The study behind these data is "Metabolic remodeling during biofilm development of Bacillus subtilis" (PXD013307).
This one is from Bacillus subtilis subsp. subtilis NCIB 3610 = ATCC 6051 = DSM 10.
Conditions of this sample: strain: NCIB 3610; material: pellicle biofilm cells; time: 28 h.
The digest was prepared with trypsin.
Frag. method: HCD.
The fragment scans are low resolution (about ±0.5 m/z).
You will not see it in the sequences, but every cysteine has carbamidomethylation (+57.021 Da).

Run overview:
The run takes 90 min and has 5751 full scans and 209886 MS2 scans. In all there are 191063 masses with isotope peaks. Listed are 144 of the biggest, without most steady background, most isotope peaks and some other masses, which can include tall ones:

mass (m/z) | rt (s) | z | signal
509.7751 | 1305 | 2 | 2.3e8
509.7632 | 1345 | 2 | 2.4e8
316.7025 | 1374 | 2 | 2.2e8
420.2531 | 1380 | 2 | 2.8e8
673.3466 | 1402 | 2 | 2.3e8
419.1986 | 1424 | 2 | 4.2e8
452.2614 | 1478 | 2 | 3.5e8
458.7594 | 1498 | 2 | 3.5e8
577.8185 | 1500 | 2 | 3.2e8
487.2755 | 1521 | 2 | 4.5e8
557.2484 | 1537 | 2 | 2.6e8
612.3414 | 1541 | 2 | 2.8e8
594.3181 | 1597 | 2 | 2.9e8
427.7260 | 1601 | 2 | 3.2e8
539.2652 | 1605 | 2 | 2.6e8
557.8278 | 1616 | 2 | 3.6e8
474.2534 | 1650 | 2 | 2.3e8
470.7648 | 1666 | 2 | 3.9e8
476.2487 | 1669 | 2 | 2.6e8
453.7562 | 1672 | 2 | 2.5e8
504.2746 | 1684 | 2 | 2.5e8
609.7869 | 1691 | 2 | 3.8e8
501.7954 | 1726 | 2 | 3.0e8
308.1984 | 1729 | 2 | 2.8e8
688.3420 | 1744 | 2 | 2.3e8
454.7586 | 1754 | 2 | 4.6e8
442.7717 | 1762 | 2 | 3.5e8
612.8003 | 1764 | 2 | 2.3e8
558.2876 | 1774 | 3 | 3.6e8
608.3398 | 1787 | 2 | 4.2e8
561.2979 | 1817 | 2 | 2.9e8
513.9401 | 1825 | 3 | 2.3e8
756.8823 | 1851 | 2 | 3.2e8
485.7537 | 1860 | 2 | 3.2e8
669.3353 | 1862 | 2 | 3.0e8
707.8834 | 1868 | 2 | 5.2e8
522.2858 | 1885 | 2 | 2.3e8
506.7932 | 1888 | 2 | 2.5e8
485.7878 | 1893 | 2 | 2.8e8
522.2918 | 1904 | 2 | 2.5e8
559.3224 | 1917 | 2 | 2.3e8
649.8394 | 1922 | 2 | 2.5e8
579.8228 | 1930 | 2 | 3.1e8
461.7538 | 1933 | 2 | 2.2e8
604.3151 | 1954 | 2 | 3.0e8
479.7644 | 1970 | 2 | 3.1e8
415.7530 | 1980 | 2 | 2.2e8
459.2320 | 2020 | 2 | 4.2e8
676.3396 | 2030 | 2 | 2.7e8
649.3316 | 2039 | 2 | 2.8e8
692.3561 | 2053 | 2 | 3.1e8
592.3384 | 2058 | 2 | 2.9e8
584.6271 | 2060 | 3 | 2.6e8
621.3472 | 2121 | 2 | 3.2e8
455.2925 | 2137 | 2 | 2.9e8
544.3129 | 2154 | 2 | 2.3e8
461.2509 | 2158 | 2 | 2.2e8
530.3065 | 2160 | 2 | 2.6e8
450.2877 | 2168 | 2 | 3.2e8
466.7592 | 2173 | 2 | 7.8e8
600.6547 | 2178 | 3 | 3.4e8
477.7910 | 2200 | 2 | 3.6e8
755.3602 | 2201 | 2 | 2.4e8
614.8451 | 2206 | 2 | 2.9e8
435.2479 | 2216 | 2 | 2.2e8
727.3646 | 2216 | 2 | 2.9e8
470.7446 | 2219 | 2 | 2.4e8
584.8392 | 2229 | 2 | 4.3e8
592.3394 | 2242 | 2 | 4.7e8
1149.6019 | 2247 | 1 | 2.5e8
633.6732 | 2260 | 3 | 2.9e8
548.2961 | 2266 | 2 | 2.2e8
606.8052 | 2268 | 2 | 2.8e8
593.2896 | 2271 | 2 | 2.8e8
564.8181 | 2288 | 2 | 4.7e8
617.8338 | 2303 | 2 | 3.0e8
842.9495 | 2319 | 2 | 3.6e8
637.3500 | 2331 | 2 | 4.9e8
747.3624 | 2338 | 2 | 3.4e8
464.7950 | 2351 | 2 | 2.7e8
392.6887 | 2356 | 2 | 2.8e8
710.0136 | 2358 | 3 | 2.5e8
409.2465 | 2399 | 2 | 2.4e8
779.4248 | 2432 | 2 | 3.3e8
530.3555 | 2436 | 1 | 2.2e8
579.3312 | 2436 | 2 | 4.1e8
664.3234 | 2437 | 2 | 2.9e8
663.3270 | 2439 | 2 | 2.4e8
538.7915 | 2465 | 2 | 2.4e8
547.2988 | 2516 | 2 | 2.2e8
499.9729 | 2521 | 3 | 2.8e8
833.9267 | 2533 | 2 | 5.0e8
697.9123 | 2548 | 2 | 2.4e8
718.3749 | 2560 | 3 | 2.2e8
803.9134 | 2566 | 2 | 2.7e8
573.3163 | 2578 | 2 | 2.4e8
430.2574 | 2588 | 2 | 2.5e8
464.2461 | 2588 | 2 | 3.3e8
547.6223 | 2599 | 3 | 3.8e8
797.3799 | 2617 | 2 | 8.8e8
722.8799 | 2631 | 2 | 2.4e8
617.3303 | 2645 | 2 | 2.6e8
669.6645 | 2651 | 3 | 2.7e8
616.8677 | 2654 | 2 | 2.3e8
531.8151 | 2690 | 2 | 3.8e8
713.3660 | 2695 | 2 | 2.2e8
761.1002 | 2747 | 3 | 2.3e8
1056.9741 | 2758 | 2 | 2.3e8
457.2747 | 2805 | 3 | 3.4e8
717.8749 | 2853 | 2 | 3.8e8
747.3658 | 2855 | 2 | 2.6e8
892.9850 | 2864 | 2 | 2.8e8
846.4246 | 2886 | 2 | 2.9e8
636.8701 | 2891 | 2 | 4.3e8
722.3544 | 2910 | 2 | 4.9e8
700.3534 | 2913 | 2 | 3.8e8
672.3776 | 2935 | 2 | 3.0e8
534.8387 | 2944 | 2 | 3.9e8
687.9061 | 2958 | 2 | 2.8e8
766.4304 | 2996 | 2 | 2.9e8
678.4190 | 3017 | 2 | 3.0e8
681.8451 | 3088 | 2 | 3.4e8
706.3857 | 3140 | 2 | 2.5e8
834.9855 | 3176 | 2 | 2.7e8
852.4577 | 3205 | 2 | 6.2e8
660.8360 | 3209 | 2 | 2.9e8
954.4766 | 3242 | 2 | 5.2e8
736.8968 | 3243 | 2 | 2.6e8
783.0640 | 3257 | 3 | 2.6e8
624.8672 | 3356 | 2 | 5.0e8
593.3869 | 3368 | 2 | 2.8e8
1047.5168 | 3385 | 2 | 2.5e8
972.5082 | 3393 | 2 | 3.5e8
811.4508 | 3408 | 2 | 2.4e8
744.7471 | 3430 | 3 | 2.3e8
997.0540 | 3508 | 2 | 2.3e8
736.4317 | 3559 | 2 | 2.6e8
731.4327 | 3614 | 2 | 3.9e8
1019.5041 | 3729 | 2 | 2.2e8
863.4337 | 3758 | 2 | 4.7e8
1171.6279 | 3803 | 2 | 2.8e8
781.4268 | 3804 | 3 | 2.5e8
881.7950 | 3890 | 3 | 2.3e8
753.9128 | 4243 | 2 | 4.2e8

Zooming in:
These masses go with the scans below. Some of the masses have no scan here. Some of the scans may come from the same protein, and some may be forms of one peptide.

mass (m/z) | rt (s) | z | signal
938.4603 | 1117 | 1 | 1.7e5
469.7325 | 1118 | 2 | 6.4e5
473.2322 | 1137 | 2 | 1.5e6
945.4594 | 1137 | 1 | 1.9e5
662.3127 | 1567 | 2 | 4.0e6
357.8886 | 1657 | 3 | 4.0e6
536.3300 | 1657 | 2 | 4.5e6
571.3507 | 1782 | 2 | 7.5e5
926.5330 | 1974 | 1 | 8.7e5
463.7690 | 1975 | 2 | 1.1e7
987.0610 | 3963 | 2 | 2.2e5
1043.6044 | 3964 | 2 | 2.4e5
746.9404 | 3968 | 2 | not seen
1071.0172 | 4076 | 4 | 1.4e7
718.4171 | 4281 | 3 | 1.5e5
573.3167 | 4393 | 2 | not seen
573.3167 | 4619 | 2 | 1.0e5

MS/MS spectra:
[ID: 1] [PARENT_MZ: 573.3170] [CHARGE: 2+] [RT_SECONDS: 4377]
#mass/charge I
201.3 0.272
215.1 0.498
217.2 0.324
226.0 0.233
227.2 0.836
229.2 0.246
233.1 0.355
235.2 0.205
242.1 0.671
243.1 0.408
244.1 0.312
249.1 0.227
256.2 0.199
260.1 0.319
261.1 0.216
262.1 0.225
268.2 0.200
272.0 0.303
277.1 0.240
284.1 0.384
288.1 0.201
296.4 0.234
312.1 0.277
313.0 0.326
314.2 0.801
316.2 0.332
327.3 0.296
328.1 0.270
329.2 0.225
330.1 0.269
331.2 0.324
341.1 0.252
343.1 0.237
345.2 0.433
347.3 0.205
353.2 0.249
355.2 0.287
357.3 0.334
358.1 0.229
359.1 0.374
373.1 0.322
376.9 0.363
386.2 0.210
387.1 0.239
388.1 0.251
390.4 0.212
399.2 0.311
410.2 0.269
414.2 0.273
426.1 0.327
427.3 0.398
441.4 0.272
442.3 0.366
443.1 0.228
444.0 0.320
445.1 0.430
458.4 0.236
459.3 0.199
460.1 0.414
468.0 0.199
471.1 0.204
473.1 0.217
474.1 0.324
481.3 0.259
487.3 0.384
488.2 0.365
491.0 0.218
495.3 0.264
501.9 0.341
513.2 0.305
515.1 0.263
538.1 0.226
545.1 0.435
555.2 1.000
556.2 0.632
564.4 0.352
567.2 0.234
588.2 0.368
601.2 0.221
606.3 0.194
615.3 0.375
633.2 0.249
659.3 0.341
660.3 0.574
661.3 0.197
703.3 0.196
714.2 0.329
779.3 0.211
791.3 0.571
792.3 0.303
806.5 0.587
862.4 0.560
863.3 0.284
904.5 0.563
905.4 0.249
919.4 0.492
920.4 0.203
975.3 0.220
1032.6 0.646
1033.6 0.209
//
Candidates: {"ADGMIITVTPK": "60%", "IGLAMIEAAEK": "5%"}
Matched peaks (best match):
b3-H2O	226.0
y3	345.2
y10 2+	538.1
y5	545.1
precursor-H2O 2+	564.4
b6	601.2

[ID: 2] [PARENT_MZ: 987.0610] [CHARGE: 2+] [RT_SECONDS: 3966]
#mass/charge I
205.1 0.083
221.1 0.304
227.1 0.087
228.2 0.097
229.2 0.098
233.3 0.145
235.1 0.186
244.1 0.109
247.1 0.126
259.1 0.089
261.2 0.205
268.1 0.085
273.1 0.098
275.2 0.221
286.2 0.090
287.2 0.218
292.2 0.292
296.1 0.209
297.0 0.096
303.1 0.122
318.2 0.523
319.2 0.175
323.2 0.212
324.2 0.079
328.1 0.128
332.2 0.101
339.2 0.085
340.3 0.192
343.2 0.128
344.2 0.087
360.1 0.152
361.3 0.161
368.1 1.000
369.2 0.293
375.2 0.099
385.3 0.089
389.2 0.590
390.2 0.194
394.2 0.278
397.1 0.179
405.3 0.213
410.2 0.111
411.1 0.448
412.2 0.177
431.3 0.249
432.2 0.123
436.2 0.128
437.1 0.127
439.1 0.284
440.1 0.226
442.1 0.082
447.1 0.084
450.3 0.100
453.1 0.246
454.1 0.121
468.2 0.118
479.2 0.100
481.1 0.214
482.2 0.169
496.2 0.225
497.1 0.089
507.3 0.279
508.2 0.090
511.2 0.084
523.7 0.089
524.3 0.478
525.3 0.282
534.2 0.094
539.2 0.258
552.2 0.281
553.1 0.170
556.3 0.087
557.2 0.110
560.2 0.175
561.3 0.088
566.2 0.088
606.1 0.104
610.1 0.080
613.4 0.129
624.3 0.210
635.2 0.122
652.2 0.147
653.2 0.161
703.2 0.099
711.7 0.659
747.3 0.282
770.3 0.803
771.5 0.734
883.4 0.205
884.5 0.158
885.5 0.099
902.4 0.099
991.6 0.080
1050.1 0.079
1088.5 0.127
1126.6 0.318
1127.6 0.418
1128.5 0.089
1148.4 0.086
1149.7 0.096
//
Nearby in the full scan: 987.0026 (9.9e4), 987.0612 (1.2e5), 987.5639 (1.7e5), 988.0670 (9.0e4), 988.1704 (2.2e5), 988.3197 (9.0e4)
Candidates: {"YGFLAPVVNELPIEGVKK": "99%"}
Matched peaks:
b2	221.1
y2	275.2
a3	340.3
b3	368.1
b3 iso1	369.2
y4	431.3
b4	481.1
a5	524.3
b5-H2O	534.2
b5	552.2
y5	560.2
y13 2+	711.7
y7	770.3
y8	883.4
y10	1126.6

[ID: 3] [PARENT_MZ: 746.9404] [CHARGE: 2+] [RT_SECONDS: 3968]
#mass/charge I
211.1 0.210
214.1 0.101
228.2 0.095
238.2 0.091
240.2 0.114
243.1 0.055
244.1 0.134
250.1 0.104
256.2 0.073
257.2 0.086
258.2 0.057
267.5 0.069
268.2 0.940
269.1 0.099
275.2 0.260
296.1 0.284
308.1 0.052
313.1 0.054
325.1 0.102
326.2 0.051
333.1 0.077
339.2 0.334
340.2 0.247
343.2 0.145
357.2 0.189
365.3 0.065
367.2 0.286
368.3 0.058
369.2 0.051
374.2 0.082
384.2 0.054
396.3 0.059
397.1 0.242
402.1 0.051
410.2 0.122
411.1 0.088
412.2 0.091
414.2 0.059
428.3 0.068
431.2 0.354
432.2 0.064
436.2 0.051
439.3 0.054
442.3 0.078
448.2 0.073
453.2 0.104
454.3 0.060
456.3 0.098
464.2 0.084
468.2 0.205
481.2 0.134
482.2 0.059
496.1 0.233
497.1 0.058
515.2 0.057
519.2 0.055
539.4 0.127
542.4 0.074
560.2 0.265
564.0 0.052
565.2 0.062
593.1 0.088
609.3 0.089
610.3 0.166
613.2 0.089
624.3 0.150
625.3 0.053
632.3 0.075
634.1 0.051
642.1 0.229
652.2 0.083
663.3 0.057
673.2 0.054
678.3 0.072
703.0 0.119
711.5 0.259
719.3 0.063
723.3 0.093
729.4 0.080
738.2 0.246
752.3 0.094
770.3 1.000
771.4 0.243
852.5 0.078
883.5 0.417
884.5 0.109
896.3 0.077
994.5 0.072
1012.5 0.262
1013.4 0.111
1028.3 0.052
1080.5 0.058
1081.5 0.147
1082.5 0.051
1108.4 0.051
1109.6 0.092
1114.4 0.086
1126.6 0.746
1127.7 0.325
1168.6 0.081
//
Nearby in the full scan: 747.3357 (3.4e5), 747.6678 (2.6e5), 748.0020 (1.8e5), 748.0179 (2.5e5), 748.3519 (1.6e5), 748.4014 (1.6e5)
Compared with scan 2, the neutral mass is about 480.24 Da lighter. Recurring here: that scan's y2, y4, y5, y7, y8, y10 and y13 2+.
Candidates: {"APVVNELPIEGVKK": "99%"}
Matched peaks:
a3	240.2
b3-H2O	250.1
y2-H2O	257.2
b3	268.2
y2	275.2
a4	339.2
y3-NH3	357.2
b4	367.2
b4 iso1	368.3
y3	374.2
y4-NH3	414.2
y4	431.2
y4 iso1	432.2
y8 2+	442.3
a5	453.2
b5-NH3	464.2
b5	481.2
b5 iso1	482.2
y5-H2O	542.4
y5	560.2
y10 2+	564.0
b6-NH3	593.1
b6	610.3
y6	673.2
y13 2+	711.5
b7	723.3
precursor-H2O 2+	738.2
y7	770.3
y7 iso1	771.4
y8	883.5
y8 iso1	884.5
y9-H2O	994.5
y9	1012.5
y9 iso1	1013.4
y10-NH3	1109.6
y10	1126.6
y10 iso1	1127.7

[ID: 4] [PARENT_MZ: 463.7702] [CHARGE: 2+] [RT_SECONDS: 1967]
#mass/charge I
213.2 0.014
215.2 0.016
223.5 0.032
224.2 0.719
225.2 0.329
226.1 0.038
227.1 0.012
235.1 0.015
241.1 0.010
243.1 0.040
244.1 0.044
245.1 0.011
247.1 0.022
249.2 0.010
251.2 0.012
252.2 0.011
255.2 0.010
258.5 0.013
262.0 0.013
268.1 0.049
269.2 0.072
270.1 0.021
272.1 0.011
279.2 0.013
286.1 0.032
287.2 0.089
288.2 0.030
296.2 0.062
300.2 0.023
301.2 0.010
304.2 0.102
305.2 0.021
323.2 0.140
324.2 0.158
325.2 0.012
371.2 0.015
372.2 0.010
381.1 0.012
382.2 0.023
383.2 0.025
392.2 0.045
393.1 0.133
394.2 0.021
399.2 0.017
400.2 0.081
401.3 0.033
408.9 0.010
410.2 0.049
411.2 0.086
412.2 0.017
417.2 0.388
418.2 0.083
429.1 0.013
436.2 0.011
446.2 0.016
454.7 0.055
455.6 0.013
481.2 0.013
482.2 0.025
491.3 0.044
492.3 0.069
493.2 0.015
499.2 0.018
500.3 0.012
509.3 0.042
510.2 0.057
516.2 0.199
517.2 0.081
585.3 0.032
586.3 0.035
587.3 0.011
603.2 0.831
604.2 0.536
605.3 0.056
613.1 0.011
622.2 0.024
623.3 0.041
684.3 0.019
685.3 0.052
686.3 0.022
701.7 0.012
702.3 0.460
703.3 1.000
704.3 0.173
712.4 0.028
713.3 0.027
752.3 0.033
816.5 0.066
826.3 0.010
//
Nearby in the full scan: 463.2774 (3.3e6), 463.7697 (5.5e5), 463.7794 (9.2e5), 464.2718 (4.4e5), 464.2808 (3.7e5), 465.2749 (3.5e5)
Candidates: {"(pyro)-QLVSVIER": "99%"}
Matched peaks:
y2-H2O	286.1
y2-NH3	287.2
a3	296.2
y2	304.2
b3	324.2
a4	383.2
b4-H2O	393.1
y3-NH3	400.2
b4	411.2
b4 iso1	412.2
y3	417.2
y3 iso1	418.2
a5	482.2
b5-H2O	492.3
b5	510.2
y4	516.2
y4 iso1	517.2
y5-H2O	585.3
y5-NH3	586.3
y5-NH3 iso1	587.3
y5	603.2
b6	623.3
y6	702.3

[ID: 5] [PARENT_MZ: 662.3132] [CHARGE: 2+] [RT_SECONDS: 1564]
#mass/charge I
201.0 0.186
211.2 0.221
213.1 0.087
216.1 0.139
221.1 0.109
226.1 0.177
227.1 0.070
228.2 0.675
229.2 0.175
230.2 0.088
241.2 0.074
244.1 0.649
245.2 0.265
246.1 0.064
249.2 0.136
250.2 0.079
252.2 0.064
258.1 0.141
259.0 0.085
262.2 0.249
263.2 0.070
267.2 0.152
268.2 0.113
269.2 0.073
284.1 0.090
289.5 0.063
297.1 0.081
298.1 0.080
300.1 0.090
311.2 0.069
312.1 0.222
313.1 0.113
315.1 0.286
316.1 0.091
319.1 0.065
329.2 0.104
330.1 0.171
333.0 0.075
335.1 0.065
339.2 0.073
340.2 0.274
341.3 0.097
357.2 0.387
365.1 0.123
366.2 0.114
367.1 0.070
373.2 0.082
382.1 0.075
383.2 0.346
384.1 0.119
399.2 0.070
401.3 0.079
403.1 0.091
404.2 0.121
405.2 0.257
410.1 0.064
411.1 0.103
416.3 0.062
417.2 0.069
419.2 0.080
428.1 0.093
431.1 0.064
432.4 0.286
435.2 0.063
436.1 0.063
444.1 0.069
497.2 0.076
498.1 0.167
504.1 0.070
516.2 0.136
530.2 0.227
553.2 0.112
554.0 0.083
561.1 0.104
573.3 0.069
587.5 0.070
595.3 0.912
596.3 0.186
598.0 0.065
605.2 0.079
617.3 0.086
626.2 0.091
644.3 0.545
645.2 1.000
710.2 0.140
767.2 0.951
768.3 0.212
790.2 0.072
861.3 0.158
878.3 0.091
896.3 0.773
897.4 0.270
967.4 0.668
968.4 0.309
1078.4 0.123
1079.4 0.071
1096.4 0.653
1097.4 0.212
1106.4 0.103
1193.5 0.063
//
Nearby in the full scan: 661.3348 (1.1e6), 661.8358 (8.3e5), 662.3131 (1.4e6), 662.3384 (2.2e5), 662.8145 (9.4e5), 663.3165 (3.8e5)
Candidates: {"INEAEGDYGLSR": "99%"}
Matched peaks:
b2-NH3	211.2
b2	228.2
y2-H2O	244.1
y2	262.2
a3	329.2
b3-H2O	339.2
b3-NH3	340.2
b3	357.2
b4-H2O	410.1
b4-NH3	411.1
b4	428.1
y4	432.4
y5	595.3
y6	710.2
y7	767.2
y7 iso1	768.3
y8-H2O	878.3
y8	896.3
y8 iso1	897.4
y9	967.4
y9 iso1	968.4
y10-H2O	1078.4
y10	1096.4
y10 iso1	1097.4
y11-NH3	1193.5

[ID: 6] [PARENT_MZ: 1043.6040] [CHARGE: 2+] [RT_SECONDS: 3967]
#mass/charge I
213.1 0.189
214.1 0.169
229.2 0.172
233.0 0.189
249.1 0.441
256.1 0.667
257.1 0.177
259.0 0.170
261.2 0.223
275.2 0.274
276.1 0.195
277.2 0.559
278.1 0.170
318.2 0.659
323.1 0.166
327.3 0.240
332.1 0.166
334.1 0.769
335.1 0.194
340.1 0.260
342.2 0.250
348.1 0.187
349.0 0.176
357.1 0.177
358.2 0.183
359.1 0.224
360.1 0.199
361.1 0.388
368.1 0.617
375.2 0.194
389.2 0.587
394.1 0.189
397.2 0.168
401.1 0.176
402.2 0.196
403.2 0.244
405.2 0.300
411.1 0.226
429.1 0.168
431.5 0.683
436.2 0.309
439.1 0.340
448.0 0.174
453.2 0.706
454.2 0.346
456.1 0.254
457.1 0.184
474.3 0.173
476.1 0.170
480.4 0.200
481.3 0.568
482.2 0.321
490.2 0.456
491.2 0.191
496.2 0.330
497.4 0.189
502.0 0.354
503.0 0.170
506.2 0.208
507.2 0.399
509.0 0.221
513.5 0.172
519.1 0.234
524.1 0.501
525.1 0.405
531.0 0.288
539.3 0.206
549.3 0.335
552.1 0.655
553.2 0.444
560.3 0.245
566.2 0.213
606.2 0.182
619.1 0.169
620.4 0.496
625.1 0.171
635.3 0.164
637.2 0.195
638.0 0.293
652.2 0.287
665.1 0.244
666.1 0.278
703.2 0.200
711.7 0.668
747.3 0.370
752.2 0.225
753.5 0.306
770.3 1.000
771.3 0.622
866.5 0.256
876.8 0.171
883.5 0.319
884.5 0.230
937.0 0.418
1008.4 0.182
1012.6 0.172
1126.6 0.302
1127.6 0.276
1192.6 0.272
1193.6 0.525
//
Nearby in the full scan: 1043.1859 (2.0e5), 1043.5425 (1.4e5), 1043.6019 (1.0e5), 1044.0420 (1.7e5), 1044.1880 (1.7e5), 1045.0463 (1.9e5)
Compared with scan 2, the neutral mass is about 113.09 Da heavier. The two peak together, so the shorter may have broken off the longer in the ion source. Recurring here: that scan's y2, y4, y5, y7, y8, y10 and y13 2+. Moved by the same mass: scan 2's b2 to 334.1 (b3 here), b3 to 481.3 (b4 here).
Candidates: {"IYGFLAPVVNELPIEGVKK": "99%"}
Matched peaks:
a2	249.1
y2	275.2
b2	277.2
b3	334.1
y4	431.5
b4	481.3
y5	560.3
y13 2+	711.7
y7	770.3
y7 iso1	771.3
y8-NH3	866.5
y8	883.5
y8 iso1	884.5
y9	1012.6
y10	1126.6

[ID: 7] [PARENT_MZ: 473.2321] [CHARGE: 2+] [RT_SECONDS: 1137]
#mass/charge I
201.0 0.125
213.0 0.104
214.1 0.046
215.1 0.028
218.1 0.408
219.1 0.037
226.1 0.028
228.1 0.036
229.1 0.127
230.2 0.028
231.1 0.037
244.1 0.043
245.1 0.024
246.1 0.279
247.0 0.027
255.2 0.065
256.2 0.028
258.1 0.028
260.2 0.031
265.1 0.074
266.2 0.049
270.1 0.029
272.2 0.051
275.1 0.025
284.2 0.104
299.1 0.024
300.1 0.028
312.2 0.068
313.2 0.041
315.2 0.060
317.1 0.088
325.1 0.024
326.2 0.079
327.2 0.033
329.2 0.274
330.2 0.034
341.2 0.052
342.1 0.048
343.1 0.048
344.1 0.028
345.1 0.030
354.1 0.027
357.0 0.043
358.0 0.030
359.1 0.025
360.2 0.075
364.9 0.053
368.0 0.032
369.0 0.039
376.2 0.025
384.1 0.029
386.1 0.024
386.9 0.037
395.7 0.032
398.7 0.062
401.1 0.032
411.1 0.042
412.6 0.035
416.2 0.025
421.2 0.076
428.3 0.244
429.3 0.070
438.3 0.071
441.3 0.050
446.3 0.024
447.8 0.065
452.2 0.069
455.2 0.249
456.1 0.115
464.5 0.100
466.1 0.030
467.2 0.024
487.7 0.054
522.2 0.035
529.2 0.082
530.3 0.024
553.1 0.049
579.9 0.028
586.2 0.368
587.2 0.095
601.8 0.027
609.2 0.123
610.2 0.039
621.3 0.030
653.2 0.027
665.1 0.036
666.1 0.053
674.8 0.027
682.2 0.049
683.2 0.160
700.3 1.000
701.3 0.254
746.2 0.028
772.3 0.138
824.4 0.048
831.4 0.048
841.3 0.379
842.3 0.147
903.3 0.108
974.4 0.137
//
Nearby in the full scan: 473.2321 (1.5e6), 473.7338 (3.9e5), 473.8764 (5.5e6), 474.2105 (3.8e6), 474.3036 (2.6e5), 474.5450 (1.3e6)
Candidates: {"NMNGTVGPR": "99%"}
Matched peaks:
a2	218.1
b2-H2O	228.1
b2-NH3	229.1
b2	246.1
y2	272.2
y3	329.2
b3	360.2
y4	428.3
y4 iso1	429.3
precursor-H2O 2+	464.5
y5	529.2
y5 iso1	530.3
y6	586.2
y6 iso1	587.2
y7-NH3	683.2
y7	700.3
y7 iso1	701.3
y8	831.4

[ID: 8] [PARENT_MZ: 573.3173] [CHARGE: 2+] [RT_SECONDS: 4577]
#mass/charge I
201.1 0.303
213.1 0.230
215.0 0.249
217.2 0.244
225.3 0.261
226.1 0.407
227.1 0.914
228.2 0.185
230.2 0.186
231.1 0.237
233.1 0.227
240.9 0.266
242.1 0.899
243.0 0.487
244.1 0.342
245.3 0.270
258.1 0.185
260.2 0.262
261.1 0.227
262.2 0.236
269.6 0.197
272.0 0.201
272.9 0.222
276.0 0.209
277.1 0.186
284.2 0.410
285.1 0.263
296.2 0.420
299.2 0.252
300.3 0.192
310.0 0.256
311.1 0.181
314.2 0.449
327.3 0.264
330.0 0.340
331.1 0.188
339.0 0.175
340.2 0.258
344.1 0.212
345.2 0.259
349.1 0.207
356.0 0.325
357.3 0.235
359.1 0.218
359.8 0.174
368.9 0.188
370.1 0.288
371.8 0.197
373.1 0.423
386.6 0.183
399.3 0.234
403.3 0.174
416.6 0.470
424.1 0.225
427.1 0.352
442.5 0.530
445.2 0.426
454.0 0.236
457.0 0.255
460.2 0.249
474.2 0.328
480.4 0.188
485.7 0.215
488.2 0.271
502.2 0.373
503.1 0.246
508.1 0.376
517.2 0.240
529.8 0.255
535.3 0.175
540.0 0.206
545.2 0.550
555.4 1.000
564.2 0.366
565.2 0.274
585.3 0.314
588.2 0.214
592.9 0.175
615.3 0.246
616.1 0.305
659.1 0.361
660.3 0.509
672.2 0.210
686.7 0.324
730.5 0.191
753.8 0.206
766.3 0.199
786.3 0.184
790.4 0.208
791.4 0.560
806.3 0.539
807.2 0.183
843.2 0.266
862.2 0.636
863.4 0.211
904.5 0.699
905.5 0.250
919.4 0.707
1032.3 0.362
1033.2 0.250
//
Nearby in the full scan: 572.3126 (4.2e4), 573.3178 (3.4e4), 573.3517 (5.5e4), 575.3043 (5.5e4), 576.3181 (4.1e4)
Candidates: {"ADGMIITVTPK": "25%", "IGLAMIEAAEK": "10%"}
Matched peaks (best match):
b3-H2O or y2-H2O	226.1
y6 2+	330.0
y3	345.2
b5	488.2
y5	545.2
precursor-H2O 2+	564.2

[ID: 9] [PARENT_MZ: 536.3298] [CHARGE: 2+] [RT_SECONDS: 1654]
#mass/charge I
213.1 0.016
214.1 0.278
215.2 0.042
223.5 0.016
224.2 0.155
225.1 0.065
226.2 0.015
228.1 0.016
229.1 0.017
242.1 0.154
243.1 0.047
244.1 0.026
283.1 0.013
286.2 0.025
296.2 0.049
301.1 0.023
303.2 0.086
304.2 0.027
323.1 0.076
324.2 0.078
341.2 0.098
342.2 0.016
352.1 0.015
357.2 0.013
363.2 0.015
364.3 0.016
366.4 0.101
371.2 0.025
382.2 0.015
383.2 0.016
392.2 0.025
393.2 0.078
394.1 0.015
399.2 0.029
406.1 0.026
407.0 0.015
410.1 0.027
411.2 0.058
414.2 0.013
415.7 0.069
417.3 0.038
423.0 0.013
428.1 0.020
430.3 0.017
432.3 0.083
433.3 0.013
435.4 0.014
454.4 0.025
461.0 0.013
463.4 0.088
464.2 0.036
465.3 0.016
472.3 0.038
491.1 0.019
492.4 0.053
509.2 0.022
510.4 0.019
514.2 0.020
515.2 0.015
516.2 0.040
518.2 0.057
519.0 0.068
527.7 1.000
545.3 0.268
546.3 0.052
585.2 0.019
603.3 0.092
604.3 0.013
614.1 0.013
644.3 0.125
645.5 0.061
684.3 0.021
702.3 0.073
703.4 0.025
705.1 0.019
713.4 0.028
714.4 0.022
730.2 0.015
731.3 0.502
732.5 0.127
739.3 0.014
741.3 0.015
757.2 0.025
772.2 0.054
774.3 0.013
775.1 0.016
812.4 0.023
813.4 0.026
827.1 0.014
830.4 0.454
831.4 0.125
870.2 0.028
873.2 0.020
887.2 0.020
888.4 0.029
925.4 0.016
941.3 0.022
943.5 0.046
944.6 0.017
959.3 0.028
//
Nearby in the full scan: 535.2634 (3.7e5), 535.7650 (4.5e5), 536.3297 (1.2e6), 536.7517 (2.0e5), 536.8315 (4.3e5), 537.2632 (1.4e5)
Candidates: {"QLVSVIERK": "99%"}
Matched peaks:
a2	214.1
b2-H2O	224.2
b2	242.1
y2-NH3	286.2
y2	303.2
b3-H2O	323.1
b3-NH3	324.2
b3	341.2
y6 2+	366.4
b4-NH3	411.2
y7 2+	415.7
y3	432.3
y3 iso1	433.3
b8 2+ or y8-H2O 2+	463.4
y8 2+	472.3
b5-H2O	509.2
precursor-H2O 2+	527.7
y4	545.3
y4 iso1	546.3
y5	644.3
y5 iso1	645.5
y6-H2O	713.4
y6	731.3
y6 iso1	732.5
y7-NH3	813.4
y7	830.4
y7 iso1	831.4
y8	943.5
y8 iso1	944.6

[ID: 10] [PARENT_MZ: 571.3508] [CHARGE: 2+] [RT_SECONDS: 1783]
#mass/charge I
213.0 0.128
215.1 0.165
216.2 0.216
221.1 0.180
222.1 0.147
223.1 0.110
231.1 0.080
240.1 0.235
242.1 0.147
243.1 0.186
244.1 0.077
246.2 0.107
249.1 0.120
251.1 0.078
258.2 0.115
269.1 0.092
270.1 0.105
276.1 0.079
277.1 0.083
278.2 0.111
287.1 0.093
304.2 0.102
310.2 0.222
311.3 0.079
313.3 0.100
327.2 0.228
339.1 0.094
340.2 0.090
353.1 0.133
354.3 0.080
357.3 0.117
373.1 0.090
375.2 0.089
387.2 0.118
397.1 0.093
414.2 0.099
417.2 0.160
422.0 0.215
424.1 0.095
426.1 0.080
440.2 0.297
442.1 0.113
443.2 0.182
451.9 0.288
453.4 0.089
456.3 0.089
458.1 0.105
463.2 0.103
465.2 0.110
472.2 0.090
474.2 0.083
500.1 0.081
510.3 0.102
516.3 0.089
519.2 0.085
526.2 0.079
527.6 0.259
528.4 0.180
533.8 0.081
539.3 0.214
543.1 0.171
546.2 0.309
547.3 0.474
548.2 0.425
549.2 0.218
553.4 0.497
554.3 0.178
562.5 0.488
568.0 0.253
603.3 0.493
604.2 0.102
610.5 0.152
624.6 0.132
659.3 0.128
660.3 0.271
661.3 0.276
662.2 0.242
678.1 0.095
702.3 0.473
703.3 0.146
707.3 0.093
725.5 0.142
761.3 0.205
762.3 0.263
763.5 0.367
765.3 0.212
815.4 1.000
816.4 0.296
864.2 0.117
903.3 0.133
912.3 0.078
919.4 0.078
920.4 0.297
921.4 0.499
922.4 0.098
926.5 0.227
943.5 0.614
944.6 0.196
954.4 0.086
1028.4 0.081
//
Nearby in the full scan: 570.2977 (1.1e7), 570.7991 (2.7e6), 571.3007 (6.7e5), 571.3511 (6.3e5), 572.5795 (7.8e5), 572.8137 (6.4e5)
Against scan 4, the neutral mass is about 215.16 Da heavier. The peaks in common include scan 4's y2, y3, y4, y5 and y6. Moved by the same mass: scan 4's b3 to 539.3 (b4 here), b5 to 725.5 (b6 here).
Candidates: {"K(but)QLVSVIER": "90%"}
Matched peaks:
y2-NH3	287.1
y2	304.2
b2-NH3	310.2
b2	327.2
y3	417.2
b3	440.2
y4	516.3
b4	539.3
precursor-H2O 2+	562.5
y5	603.3
y5 iso1	604.2
y6	702.3
y6 iso1	703.3
b6	725.5
y7	815.4
y7 iso1	816.4
y8-NH3	926.5
y8	943.5
y8 iso1	944.6

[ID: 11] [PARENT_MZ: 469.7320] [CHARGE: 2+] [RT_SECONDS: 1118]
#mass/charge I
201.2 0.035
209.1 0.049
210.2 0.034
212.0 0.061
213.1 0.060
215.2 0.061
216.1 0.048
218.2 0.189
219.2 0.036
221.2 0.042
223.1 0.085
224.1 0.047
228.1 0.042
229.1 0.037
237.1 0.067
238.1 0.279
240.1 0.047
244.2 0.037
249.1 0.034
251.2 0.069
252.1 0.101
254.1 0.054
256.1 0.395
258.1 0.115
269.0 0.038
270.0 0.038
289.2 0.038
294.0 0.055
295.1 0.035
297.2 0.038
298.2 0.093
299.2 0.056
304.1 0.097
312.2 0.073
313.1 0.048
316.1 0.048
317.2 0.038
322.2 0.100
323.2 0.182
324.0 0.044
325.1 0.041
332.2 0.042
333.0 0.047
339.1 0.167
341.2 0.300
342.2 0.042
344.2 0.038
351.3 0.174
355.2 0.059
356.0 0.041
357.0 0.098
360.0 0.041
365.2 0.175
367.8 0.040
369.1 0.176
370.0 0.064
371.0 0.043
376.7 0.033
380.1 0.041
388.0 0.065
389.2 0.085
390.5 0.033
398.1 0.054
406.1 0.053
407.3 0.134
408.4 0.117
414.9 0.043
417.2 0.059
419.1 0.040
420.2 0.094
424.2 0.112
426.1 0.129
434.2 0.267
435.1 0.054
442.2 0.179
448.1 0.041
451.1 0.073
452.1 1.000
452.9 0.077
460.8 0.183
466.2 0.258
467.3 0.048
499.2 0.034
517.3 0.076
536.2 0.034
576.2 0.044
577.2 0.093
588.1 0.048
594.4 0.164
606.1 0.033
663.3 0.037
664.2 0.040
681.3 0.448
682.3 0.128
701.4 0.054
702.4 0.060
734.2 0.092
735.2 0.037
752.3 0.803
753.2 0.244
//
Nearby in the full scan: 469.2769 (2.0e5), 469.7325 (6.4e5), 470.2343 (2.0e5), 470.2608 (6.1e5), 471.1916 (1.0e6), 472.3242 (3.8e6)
Candidates: {"GEASQTFAK": "99%"}
Matched peaks:
y2	218.2
b3-H2O	240.1
b3	258.1
y6 2+	341.2
y3	365.2
precursor-H2O 2+	460.8
y4	466.2
y4 iso1	467.3
y5	594.4
y6-H2O	663.3
y6	681.3
y6 iso1	682.3
y7	752.3
y7 iso1	753.2

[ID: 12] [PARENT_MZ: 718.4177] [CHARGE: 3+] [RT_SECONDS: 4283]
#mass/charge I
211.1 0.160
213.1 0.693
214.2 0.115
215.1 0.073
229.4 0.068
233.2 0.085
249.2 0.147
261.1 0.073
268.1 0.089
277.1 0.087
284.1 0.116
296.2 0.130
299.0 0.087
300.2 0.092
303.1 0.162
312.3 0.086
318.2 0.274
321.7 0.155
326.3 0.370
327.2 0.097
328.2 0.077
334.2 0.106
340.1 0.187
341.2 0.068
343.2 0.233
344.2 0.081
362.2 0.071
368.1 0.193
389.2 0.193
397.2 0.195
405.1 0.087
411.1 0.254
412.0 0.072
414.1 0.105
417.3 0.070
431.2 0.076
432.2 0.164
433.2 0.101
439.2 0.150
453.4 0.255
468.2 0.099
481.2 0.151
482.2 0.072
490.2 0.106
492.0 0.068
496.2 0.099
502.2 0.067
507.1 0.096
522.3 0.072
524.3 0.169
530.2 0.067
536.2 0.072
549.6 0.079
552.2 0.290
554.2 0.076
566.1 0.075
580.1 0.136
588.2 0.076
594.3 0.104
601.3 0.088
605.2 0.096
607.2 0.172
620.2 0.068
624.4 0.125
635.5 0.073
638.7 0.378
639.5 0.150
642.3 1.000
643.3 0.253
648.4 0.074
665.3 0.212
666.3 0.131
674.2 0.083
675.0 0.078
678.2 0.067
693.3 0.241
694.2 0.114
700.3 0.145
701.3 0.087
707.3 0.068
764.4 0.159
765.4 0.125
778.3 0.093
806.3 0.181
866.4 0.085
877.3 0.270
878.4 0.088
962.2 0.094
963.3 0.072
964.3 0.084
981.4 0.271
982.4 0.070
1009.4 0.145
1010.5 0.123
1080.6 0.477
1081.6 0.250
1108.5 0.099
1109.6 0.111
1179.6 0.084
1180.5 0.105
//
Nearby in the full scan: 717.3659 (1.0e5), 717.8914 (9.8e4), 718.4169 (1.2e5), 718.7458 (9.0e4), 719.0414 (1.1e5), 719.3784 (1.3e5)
Candidates: {"LVIYGFLAPVVN(-nh3)ELPIEGVK": "75%"}
Matched peaks:
b2	213.1
y3	303.1
b3	326.3
y4	432.2
b12 2+	635.5
y12 2+	638.7
y6	642.3
y6 iso1	643.3
a6 or y13-H2O 2+	665.3
y13 2+	674.2
b6	693.3
b6 iso1	694.2
b7	806.3
b8	877.3
b8 iso1	878.4
y9	981.4
y9 iso1	982.4
y10	1080.6
y10 iso1	1081.6
y11	1179.6

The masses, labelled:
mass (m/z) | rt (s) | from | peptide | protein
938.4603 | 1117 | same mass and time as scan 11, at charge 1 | GEASQTFAK | yrrK
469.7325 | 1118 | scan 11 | GEASQTFAK | yrrK
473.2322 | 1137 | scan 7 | NMNGTVGPR | yrrK
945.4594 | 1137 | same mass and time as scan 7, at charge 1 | NMNGTVGPR | yrrK
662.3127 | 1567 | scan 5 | INEAEGDYGLSR | yrrK
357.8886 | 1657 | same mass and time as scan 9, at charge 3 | QLVSVIERK | sufD
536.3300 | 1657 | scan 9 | QLVSVIERK | sufD
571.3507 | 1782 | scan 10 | K(but)QLVSVIER | sufD
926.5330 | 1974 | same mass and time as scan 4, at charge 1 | (pyro)-QLVSVIER | sufD
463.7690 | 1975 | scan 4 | (pyro)-QLVSVIER | sufD
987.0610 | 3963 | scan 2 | YGFLAPVVNELPIEGVKK | sufD
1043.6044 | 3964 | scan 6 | IYGFLAPVVNELPIEGVKK | sufD
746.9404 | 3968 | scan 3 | APVVNELPIEGVKK | sufD
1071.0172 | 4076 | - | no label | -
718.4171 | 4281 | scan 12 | LVIYGFLAPVVN(-nh3)ELPIEGVK (uncertain) | sufD, if the peptide is right
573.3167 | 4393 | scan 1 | ADGMIITVTPK (uncertain) | yitY, if the peptide is right
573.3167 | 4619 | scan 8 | ADGMIITVTPK (only a guess) | yitY, if the peptide is right

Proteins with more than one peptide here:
- Scans 2, 3, 4, 6, 9 and 10: 6 peptides of Iron-sulfur cluster assembly protein SufD (sufD, O32165). These scans cover residues 408-435 of its 437 residues. Scan 12 may belong here too.
- Scans 5, 7 and 11: 3 peptides of Putative pre-16S rRNA nuclease (yrrK, O34634). These scans cover residues 33-44 and 64-81 of its 138 residues.